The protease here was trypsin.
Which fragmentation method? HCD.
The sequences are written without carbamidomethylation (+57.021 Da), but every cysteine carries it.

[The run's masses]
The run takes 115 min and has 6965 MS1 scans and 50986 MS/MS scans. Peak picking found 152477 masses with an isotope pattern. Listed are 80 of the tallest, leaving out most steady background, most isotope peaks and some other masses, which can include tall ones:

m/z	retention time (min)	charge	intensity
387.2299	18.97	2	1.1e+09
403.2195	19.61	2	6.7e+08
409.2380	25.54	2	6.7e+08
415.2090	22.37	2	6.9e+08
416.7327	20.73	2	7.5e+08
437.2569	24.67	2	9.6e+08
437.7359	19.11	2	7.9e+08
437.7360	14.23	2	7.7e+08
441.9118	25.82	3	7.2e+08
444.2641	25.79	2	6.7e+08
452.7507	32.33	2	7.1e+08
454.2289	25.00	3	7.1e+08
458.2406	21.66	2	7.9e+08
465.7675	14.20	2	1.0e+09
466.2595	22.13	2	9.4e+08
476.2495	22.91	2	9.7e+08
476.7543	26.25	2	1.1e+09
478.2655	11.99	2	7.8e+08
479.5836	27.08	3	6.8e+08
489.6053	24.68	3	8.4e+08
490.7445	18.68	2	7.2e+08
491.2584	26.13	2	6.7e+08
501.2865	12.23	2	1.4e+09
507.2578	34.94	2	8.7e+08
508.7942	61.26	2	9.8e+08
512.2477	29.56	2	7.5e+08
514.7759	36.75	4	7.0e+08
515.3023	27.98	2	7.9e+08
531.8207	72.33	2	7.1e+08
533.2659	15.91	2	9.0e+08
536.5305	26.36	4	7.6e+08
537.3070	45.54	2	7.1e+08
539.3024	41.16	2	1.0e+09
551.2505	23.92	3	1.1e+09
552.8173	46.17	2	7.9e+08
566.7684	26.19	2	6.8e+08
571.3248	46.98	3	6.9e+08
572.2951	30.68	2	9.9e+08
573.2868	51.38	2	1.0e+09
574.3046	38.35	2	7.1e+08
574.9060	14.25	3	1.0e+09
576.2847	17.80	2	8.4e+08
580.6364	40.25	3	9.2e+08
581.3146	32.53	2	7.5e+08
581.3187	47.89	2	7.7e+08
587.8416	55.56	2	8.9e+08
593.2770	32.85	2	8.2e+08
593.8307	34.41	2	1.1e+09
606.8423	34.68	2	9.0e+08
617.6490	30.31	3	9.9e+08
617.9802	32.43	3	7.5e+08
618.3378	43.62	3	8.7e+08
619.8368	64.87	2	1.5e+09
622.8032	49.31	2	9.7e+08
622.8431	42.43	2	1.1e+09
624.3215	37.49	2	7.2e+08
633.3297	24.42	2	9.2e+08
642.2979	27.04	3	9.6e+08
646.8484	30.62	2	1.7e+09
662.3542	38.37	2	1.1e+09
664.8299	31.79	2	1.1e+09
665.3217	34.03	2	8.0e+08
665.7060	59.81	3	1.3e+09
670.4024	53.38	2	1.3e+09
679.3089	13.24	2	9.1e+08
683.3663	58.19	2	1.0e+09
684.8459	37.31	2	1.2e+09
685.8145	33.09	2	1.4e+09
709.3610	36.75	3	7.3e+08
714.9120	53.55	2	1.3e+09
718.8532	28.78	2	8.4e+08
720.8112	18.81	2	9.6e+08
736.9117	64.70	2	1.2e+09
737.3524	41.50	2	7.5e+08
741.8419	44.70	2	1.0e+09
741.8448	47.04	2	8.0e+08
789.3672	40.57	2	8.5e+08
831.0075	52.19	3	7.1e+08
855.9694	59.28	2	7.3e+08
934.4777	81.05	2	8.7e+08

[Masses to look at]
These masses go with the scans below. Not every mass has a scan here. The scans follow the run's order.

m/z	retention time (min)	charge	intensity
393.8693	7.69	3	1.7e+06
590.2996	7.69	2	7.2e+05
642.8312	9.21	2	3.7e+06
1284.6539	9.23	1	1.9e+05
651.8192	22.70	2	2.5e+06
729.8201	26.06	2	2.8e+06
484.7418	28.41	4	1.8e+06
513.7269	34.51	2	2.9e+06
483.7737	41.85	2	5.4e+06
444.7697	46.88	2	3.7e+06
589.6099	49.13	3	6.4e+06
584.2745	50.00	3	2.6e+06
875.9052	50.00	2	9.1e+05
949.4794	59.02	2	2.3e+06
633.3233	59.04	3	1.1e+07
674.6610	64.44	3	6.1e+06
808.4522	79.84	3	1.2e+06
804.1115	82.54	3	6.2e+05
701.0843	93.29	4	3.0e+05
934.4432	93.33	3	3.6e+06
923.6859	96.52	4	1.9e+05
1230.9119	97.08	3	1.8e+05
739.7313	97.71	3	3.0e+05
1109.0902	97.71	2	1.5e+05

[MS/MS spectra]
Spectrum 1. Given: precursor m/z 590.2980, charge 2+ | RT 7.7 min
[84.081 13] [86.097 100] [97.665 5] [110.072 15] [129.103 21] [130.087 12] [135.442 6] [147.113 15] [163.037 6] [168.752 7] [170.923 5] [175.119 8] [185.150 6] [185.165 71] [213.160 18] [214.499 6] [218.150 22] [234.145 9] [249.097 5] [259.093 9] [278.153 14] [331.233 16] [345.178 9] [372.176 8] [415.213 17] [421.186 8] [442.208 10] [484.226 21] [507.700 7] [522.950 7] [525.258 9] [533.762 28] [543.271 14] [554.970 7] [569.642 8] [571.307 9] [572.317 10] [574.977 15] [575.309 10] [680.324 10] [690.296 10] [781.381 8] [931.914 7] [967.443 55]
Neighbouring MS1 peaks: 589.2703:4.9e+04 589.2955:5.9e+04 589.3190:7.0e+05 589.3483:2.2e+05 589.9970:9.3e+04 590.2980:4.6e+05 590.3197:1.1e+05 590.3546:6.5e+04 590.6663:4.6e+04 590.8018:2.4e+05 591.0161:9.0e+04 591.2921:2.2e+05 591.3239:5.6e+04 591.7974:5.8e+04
Best match: LVGETHQHMK, 90%
Annotated peaks:
  84.081 immonium K-NH3
  86.097 immonium L/I
  110.072 immonium H
  129.103 y1-H2O
  130.087 y1-NH3
  147.113 y1
  185.165 a2
  213.160 b2
  278.153 y2
  415.213 y3
  484.226 y8++
  525.258 y4-H2O
  533.762 y9++
  543.271 y4
  680.324 y5
  781.381 y6
  967.443 y8

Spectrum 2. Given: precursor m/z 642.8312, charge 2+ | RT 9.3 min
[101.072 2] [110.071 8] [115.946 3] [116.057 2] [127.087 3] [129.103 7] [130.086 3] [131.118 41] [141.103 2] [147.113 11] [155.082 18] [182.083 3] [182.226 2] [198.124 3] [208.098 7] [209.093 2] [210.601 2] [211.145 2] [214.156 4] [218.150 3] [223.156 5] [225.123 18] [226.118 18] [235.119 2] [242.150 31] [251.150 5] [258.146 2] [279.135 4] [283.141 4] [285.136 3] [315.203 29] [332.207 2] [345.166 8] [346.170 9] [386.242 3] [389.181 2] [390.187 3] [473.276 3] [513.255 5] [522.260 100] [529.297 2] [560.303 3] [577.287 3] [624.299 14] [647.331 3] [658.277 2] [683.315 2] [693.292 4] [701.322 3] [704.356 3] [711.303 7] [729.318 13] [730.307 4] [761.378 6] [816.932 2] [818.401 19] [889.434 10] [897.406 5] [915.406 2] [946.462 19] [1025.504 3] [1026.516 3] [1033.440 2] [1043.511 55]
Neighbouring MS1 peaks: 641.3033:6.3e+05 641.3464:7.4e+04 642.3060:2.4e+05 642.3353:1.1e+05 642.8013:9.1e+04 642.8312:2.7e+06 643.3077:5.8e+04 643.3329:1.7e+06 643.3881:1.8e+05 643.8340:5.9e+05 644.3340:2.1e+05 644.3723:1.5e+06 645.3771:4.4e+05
Best match: LQPGAGGGSSSAPAK, 99%
Annotated peaks:
  101.072 immonium Q
  127.087 PG-CO internal
  129.103 y1-H2O
  130.086 y1-NH3
  147.113 y1
  155.082 PG internal
  198.124 QP-CO internal
  214.156 a2
  218.150 y2
  225.123 b2-NH3
  226.118 QP internal
  242.150 b2
  283.141 QPG internal
  315.203 y3
  386.242 y4
  473.276 y5
  513.255 y13-H2O++
  522.260 y13++
  560.303 y6
  577.287 y14-H2O++
  647.331 y7
  704.356 y8
  761.378 y9
  818.401 y10
  889.434 y11
  946.462 y12
  1025.504 y13-H2O
  1026.516 y13-H2O M+1
  1043.511 y13

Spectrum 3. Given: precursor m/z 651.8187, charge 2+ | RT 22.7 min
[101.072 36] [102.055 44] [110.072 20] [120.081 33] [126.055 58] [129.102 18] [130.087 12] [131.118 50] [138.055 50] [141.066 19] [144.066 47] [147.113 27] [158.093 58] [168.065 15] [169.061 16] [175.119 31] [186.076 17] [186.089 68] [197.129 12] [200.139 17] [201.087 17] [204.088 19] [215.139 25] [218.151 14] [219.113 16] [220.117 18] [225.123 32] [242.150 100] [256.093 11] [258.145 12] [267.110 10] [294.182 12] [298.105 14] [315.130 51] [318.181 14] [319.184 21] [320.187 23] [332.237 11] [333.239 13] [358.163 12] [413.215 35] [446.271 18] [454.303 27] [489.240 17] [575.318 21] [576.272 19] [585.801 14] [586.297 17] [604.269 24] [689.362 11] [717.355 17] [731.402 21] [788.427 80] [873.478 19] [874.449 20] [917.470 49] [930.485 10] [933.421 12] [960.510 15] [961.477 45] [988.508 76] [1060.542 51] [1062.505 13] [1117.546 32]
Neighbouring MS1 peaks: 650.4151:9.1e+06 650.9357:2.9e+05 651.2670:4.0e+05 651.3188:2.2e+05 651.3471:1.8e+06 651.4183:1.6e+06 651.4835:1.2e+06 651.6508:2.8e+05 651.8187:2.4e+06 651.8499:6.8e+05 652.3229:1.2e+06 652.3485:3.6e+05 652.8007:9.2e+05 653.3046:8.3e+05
Best match: NAEAEGGVESIAR, 99%
Annotated peaks:
  102.055 immonium E
  158.093 a2
  169.061 b2-NH3
  175.119 y1
  186.089 b2
  298.105 b3-NH3
  315.130 b3
  446.271 y4
  575.318 y5
  585.801 y12-H2O++
  586.297 y12-H2O++ M+1
  731.402 y7
  788.427 y8
  917.470 y9
  988.508 y10
  1117.546 y11

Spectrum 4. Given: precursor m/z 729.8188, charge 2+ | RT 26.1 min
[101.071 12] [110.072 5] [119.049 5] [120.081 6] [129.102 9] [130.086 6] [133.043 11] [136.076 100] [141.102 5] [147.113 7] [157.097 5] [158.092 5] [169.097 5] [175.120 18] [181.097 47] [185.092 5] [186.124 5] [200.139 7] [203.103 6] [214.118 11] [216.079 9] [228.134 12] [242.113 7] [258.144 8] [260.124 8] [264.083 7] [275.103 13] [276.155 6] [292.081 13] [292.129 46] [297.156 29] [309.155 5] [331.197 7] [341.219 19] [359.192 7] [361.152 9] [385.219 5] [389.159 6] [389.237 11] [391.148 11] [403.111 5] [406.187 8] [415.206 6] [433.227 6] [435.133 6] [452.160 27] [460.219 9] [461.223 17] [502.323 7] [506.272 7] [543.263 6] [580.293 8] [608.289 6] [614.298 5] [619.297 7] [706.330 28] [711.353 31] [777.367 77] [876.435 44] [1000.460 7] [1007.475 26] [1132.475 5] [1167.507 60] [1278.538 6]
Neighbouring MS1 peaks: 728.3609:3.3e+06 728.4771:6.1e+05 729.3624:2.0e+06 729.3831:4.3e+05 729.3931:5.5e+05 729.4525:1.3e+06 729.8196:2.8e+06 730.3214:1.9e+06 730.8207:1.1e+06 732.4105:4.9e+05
Best match: YQCMVASNVCAR, 99%
Annotated peaks:
  101.071 immonium Q
  133.043 immonium C(cam)
  136.076 immonium Y
  158.092 y1-NH3
  175.120 y1
  186.124 NV-CO internal
  214.118 NV internal
  258.144 VAS internal
  264.083 CM-CO internal
  275.103 b2-NH3
  292.081 CM internal
  292.129 b2
  389.159 y3-NH3
  391.148 CMV internal
  406.187 y3
  435.133 b3-NH3
  452.160 b3
  619.297 y5
  706.330 y6
  777.367 y7
  876.435 y8
  1007.475 y9
  1167.507 y10
  1278.538 y11-NH3

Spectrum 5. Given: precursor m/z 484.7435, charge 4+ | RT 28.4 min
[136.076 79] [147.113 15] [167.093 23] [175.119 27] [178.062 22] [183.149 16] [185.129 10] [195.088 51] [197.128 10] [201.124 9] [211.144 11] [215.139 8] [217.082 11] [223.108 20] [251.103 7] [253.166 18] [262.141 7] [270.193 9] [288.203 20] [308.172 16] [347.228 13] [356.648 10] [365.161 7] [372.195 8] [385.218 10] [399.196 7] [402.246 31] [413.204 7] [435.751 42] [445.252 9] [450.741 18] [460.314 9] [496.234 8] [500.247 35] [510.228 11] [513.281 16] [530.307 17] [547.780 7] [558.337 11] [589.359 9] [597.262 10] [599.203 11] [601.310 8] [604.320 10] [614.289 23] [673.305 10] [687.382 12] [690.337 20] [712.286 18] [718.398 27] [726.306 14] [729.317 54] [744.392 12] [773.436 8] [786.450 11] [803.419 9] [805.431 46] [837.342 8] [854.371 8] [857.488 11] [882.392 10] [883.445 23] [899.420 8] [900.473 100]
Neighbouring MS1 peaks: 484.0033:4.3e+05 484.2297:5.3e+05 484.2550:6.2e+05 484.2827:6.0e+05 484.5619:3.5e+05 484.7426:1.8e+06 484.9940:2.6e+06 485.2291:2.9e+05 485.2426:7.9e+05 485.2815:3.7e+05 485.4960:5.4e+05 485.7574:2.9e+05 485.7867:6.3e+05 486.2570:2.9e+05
Best match: IRDDNDLGHPLCQNLR, 99%
Annotated peaks:
  167.093 GH-CO internal
  175.119 y1
  183.149 PL-CO internal
  195.088 GH internal
  211.144 PL internal
  253.166 b2-NH3
  270.193 b2
  288.203 y2
  308.172 LGH internal
  356.648 b6-NH3++
  365.161 b6++
  385.218 b3
  402.246 y3
  450.741 y7++
  500.247 b4
  510.228 b9-NH3++
  513.281 y4-NH3
  530.307 y4
  547.780 y9++
  597.262 b5-NH3
  604.320 y10++
  614.289 b5
  673.305 y5-NH3
  690.337 y5
  712.286 b6-NH3
  729.317 b6
  803.419 y6
  882.392 b8-NH3
  883.445 y7-NH3
  899.420 b8
  900.473 y7

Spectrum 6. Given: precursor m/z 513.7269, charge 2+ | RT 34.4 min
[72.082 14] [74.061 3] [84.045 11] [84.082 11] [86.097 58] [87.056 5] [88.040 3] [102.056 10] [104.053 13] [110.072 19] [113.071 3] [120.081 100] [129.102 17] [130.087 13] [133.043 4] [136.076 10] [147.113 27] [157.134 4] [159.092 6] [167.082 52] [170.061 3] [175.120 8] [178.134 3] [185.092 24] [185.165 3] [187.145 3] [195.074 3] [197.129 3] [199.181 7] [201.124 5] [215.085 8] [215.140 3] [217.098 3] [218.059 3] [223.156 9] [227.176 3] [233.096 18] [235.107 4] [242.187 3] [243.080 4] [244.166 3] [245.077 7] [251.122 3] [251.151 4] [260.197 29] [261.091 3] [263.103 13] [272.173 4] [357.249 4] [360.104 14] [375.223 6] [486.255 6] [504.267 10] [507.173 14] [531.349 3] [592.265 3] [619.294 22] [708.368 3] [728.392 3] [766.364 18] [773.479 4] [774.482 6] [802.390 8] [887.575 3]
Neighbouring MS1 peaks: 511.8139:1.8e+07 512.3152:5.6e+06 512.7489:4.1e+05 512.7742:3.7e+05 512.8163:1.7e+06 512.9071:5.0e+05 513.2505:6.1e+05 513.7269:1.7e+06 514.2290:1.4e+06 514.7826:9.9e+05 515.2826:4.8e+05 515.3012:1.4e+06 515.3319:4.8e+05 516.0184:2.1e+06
Best match: EMFDEDIK, 99%
Annotated peaks:
  84.045 immonium E-H2O
  84.082 immonium K-NH3
  86.097 immonium L/I
  88.040 immonium D
  102.056 a1
  104.053 immonium M
  120.081 immonium F
  129.102 y1-H2O
  130.087 y1-NH3
  147.113 y1
  233.096 a2
  235.107 FD-CO internal
  242.187 y2-H2O
  243.080 b2-H2O
  245.077 DE internal
  260.197 y2
  261.091 b2
  263.103 FD internal
  360.104 DED internal
  375.223 y3
  486.255 y4-H2O
  504.267 y4
  507.173 FDED internal
  619.294 y5
  766.364 y6

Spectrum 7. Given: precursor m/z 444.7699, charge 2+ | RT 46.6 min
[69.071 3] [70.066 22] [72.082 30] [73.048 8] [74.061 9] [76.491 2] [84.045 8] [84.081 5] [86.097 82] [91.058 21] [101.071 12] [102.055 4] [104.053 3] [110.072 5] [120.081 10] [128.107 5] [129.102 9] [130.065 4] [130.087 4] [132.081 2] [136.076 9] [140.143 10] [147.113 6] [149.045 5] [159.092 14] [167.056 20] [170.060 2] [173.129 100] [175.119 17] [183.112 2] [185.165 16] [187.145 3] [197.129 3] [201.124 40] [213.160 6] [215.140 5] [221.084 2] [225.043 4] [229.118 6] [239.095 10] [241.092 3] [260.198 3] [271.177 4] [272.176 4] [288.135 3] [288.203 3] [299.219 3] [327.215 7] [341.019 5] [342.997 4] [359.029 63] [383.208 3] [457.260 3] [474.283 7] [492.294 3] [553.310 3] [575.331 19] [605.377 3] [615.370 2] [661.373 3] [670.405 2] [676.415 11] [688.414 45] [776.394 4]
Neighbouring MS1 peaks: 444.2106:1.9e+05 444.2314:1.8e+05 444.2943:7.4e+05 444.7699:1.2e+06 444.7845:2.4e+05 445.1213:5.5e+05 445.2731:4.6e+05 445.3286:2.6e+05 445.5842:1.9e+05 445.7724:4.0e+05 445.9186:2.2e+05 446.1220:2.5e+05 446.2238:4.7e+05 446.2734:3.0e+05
Best match: TVLTWIR, 99%
Annotated peaks:
  72.082 immonium V
  74.061 a1
  86.097 immonium L/I
  159.092 immonium W
  173.129 a2
  175.119 y1
  183.112 b2-H2O
  185.165 VL-CO internal
  187.145 LT-CO internal
  197.129 LT-H2O internal
  201.124 b2
  213.160 VL internal
  215.140 LT internal
  271.177 y2-NH3
  288.135 TW internal
  288.203 y2
  457.260 y3-NH3
  474.283 y3
  575.331 y4
  670.405 y5-H2O
  688.414 y5

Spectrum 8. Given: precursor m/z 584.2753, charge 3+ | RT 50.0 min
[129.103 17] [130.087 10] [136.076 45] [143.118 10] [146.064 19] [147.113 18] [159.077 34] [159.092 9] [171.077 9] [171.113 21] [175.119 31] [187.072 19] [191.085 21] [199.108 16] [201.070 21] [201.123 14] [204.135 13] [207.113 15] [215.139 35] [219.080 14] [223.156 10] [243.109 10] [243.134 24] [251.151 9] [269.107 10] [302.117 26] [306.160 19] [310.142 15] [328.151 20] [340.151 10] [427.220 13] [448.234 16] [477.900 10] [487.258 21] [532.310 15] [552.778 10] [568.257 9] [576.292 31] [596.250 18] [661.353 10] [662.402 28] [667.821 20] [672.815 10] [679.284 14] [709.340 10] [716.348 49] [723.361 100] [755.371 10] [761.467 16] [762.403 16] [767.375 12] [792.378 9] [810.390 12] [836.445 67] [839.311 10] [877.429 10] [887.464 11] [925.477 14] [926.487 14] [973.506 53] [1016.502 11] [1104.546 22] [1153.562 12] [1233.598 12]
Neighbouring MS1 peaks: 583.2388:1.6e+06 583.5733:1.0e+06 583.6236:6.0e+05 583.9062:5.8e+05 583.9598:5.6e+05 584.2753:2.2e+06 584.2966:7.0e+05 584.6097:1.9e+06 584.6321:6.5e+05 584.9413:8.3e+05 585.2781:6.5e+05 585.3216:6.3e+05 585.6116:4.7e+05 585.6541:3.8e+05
Best match: MSTPTEMHIFQCIR, 99%
Annotated peaks:
  171.113 TP-CO internal
  175.119 y1
  191.085 a2
  199.108 TP internal
  201.070 b2-H2O
  219.080 b2
  223.156 HI-CO internal
  251.151 HI internal
  269.107 MH internal
  302.117 b3-H2O
  310.142 PTE-H2O internal
  328.151 PTE internal
  448.234 y3
  477.900 y11+++
  487.258 y7++
  552.778 y8++
  576.292 y4
  596.250 PTEMH internal
  667.821 y10++
  709.340 PTEMHI internal
  716.348 y11++
  723.361 y5
  810.390 y13++
  836.445 y6
  973.506 y7
  1104.546 y8
  1233.598 y9

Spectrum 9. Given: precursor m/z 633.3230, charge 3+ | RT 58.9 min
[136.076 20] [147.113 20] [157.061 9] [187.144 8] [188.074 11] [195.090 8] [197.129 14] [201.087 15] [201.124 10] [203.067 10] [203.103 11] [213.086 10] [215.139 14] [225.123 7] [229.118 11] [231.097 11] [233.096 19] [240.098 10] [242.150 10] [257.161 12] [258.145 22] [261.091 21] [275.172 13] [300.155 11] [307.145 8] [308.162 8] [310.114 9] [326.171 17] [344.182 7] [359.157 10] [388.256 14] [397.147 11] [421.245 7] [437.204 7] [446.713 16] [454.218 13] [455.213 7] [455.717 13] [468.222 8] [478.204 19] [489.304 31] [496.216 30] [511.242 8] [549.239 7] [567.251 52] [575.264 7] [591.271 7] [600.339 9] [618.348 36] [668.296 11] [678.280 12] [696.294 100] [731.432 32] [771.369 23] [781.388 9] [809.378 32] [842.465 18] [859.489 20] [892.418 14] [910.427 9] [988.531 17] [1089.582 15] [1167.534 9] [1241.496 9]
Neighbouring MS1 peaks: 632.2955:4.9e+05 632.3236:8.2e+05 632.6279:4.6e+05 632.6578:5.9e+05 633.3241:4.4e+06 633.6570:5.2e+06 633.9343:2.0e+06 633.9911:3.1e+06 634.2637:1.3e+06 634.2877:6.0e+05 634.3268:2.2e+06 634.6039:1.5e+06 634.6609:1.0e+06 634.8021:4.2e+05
Best match: HGDSVAELTEQLETLQK, 99%
Annotated peaks:
  147.113 y1
  187.144 LT-CO internal
  195.090 b2
  197.129 LT-H2O internal
  201.087 AE internal
  203.067 DS internal
  203.103 TE-CO internal
  213.086 TE-H2O internal
  215.139 LT internal
  231.097 TE internal
  242.150 QL internal
  257.161 y2-H2O
  258.145 y2-NH3
  275.172 y2
  300.155 VAE internal
  310.114 b3
  326.171 ELT-H2O internal
  344.182 ELT internal
  359.157 TEQ internal
  388.256 y3
  397.147 b4
  421.245 y7-H2O++
  446.713 b9-H2O++
  455.717 b9++
  468.222 a5
  478.204 b5-H2O
  489.304 y4
  496.216 b5
  549.239 b6-H2O
  567.251 b6
  575.264 b11-H2O++
  600.339 y5-H2O
  618.348 y5
  668.296 a7
  678.280 b7-H2O
  696.294 b7
  731.432 y6
  781.388 a8
  809.378 b8
  842.465 y7-NH3
  859.489 y7
  892.418 b9-H2O
  910.427 b9
  988.531 y8
  1089.582 y9
  1167.534 b11

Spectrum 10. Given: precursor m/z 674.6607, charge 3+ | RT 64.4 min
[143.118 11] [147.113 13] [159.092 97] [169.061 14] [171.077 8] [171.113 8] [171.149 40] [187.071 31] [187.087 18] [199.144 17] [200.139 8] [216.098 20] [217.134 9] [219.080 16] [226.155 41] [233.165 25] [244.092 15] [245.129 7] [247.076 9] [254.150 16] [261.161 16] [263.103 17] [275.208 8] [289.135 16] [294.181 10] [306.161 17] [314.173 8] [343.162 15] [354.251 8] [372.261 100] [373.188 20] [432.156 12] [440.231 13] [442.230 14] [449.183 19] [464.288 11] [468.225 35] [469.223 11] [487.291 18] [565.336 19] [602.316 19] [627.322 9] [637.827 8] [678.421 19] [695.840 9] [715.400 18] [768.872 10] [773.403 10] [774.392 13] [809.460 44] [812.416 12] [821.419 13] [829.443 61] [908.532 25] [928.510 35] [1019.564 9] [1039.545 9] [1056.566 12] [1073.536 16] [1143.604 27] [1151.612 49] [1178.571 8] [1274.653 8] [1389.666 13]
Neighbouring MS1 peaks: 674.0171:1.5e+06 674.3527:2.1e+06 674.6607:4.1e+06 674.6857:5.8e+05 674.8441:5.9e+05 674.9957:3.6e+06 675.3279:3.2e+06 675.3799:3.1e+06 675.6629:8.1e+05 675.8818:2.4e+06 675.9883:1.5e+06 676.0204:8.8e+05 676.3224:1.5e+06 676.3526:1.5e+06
Best match: EGIWFDMSQVNLDDPKK, 99%
Annotated peaks:
  143.118 GI-CO internal
  147.113 y1
  159.092 immonium W
  169.061 b2-H2O
  171.113 GI internal
  187.071 b2
  216.098 SQ internal
  219.080 MS internal
  226.155 PK internal
  247.076 DM internal
  263.103 FD internal
  275.208 y2
  343.162 NLD internal
  354.251 y3-H2O
  372.261 y3
  449.183 WFD internal
  468.225 b4-H2O
  487.291 y4
  602.316 y5
  637.827 y11++
  715.400 y6
  768.872 y13++
  812.416 y7-NH3
  829.443 y7
  928.510 y8
  1039.545 y9-NH3
  1056.566 y9
  1143.604 y10
  1274.653 y11
  1389.666 y12
Another precursor seems to contribute: VVDQVMLTGLFK, 2+, precursor 675.38. Ions: b2 199.144, y2 294.181, b3 314.173, b4 442.230, y4 464.288, y5 565.336, y6 678.421, y7 809.460, y8 908.532, y10 1151.612

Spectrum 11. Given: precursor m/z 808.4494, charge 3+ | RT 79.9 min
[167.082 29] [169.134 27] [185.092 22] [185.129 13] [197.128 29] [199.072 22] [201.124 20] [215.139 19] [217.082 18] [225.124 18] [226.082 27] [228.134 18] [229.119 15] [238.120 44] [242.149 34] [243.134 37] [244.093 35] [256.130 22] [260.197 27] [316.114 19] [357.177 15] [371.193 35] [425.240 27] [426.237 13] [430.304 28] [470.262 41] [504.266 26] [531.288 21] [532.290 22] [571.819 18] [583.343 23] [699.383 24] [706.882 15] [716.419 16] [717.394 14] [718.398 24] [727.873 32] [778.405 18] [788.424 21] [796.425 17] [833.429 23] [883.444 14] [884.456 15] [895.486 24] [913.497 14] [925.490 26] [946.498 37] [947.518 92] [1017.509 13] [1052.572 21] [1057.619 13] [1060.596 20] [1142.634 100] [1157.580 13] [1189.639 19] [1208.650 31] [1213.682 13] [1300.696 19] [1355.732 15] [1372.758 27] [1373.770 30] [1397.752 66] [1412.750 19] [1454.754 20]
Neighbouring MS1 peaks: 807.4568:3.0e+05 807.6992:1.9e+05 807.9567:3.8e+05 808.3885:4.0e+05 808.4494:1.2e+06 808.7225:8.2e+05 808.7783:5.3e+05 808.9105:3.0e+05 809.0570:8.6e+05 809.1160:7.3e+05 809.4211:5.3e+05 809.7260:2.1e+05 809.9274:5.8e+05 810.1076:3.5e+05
Best match: IEQVIGSSVIPSAPVLDTIEDLK, 99%
Annotated peaks:
  215.139 a2
  225.124 b2-H2O
  238.120 PSA-H2O internal
  243.134 b2
  256.130 PSA internal
  260.197 y2
  357.177 EQV internal
  371.193 b3
  425.240 PVLD internal
  470.262 b4
  504.266 y4
  571.819 y10++
  583.343 b5
  699.383 y13++
  718.398 y6
  796.425 b8-H2O
  833.429 y7
  895.486 b9-H2O
  913.497 b9
  1142.634 y10
  1300.696 y12
  1397.752 y13
Another precursor seems to contribute: ENFSDTGNFGFGVQEHIDLGIK, 3+, precursor 808.72. Ions: b2 244.093, y4 430.304, y9 1052.572, y12 1355.732, y13 1412.750

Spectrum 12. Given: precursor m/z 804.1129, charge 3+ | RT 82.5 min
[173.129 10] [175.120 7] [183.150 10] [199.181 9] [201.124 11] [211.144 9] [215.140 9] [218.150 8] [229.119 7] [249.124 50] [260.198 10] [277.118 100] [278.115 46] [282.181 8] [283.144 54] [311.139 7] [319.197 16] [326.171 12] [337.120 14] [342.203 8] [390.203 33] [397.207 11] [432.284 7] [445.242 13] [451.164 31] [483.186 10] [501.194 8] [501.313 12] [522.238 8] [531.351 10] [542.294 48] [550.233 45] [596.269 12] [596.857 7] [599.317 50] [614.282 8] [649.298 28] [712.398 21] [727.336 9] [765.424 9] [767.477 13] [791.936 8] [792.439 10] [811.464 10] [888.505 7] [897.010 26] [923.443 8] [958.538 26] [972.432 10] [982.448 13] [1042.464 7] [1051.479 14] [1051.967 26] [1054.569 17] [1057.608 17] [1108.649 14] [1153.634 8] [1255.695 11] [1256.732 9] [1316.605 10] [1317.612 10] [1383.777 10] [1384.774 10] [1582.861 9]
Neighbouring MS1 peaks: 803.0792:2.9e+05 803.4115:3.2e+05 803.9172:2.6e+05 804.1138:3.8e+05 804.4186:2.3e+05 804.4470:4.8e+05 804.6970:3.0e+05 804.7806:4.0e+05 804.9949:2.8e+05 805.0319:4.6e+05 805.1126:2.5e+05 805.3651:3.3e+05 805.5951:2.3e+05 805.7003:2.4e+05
Best match: FELIDPLAQQFNNLHVASILK, 99%
Annotated peaks:
  249.124 a2
  260.198 y2
  277.118 b2
  282.181 PLA internal
  326.171 IDP internal
  342.203 LID internal
  390.203 b3
  397.207 DPLA internal
  531.351 y5
  767.477 y7
  791.936 y14++
  792.439 y14++ M+1
  897.010 y16++
  1108.649 y10
  1383.777 y12
  1384.774 y12 M+1
  1582.861 y14

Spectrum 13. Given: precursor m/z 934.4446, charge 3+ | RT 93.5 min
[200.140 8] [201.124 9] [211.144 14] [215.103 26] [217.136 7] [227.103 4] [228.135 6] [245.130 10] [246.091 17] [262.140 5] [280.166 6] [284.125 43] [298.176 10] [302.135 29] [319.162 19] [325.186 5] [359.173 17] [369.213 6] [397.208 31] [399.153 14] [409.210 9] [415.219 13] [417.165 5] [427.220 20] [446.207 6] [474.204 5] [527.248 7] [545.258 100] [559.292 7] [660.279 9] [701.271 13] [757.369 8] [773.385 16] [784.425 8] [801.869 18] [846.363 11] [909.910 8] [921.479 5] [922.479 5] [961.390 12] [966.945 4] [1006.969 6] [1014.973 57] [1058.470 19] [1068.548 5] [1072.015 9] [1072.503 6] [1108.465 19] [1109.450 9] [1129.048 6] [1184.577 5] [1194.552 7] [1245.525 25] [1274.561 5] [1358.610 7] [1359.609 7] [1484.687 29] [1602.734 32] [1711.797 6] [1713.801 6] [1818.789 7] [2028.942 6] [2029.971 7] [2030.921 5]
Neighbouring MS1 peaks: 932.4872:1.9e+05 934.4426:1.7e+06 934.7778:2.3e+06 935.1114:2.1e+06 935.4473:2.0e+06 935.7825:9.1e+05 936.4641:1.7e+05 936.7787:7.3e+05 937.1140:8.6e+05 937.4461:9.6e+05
Best match: DVSLMNLPLSEPFIHFDWDPEGDK, 99%
Annotated peaks:
  200.140 NL-CO internal
  201.124 SL internal
  211.144 LP internal
  215.103 b2
  217.136 LM-CO internal
  227.103 EP internal
  228.135 NL internal
  245.130 LM internal
  246.091 MN internal
  262.140 y2
  280.166 PLS-H2O internal
  284.125 b3-H2O
  298.176 PLS internal
  302.135 b3
  319.162 y3
  325.186 NLP internal
  359.173 LMN internal
  397.208 b4-H2O
  399.153 DPEG internal
  415.219 b4
  427.220 PLSE internal
  446.207 SLMN internal
  527.248 y5-H2O
  545.258 y5
  660.279 y6
  757.369 PFIHFD internal
  773.385 b7
  801.869 y13++
  846.363 y7
  909.910 y15++
  961.390 y8
  1014.973 y17++
  1108.465 y9
  1129.048 b19++
  1245.525 y10
  1358.610 y11
  1359.609 y11 M+1
  1602.734 y13
  1818.789 y15
  2028.942 y17

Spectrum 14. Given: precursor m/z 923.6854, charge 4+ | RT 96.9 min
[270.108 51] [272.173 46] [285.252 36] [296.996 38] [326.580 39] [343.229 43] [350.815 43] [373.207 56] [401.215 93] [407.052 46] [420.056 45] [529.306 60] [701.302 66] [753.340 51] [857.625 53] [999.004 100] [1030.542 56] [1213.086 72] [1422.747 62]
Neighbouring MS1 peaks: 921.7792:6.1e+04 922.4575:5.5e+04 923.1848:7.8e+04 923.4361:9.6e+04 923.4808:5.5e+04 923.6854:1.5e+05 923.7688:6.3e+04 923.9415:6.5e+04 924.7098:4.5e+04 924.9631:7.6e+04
Best match: MPGISAEESGETQTFETEDDILDFLEYLKPER via the M+2 peak, 60%; alternatively none of these, 40%
Annotated peaks:
  401.215 y3
  529.306 y4
  1030.542 y8-NH3
  1422.747 y11

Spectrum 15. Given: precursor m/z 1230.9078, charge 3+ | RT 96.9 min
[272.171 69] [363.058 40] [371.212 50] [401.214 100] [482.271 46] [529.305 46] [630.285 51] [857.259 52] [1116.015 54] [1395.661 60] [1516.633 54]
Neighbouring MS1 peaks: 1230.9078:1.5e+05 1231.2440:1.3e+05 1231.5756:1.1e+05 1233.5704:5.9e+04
Best match: MPGISAEESGETQTFETEDDILDFLEYLKPER via the M+1 peak, 55%; alternatively none of these, 45%
Annotated peaks:
  401.214 y3
  529.305 y4

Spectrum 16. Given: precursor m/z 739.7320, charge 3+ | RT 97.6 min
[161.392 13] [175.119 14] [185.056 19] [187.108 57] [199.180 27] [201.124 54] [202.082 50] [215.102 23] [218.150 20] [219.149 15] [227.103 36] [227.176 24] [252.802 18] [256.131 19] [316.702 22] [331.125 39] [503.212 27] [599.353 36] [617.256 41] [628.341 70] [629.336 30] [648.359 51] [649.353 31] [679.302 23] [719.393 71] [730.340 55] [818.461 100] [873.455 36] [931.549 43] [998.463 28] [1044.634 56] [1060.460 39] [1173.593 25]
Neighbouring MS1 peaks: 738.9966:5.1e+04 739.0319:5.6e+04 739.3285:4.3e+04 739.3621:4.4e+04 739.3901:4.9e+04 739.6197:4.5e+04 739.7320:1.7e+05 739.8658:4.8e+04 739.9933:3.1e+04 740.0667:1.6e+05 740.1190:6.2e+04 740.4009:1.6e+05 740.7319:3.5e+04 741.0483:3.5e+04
Best match: NSEPEFENIILLVASTELAK, 90%
Annotated peaks:
  185.056 b2-NH3
  199.180 II-CO internal
  201.124 y2-NH3
  202.082 b2
  218.150 y2
  227.103 EP internal
  227.176 II internal
  331.125 b3
  503.212 EPEF internal
  617.256 PEFEN internal
  648.359 y6
  719.393 y7
  730.340 PEFENI internal
  818.461 y8
  931.549 y9
  1044.634 y10
  1060.460 b9

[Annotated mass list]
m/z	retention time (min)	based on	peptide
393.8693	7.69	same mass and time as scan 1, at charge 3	LVGETHQHMK
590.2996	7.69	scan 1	LVGETHQHMK
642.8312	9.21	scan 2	LQPGAGGGSSSAPAK
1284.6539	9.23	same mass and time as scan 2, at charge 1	LQPGAGGGSSSAPAK
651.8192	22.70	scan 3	NAEAEGGVESIAR
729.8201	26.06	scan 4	YQCMVASNVCAR
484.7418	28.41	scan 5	IRDDNDLGHPLCQNLR
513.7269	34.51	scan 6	EMFDEDIK
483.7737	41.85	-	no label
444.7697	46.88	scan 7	TVLTWIR
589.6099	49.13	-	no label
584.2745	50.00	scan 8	MSTPTEMHIFQCIR
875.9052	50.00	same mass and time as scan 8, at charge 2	MSTPTEMHIFQCIR
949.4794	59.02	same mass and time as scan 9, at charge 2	HGDSVAELTEQLETLQK
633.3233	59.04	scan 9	HGDSVAELTEQLETLQK
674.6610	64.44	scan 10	EGIWFDMSQVNLDDPKK
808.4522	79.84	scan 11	IEQVIGSSVIPSAPVLDTIEDLK
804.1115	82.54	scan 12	FELIDPLAQQFNNLHVASILK
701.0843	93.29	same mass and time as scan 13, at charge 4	DVSLMNLPLSEPFIHFDWDPEGDK
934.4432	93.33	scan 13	DVSLMNLPLSEPFIHFDWDPEGDK
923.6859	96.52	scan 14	MPGISAEESGETQTFETEDDILDFLEYLKPER via the M+2 peak (uncertain)
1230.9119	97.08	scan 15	MPGISAEESGETQTFETEDDILDFLEYLKPER via the M+1 peak (uncertain)
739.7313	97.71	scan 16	NSEPEFENIILLVASTELAK
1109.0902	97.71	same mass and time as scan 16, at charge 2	NSEPEFENIILLVASTELAK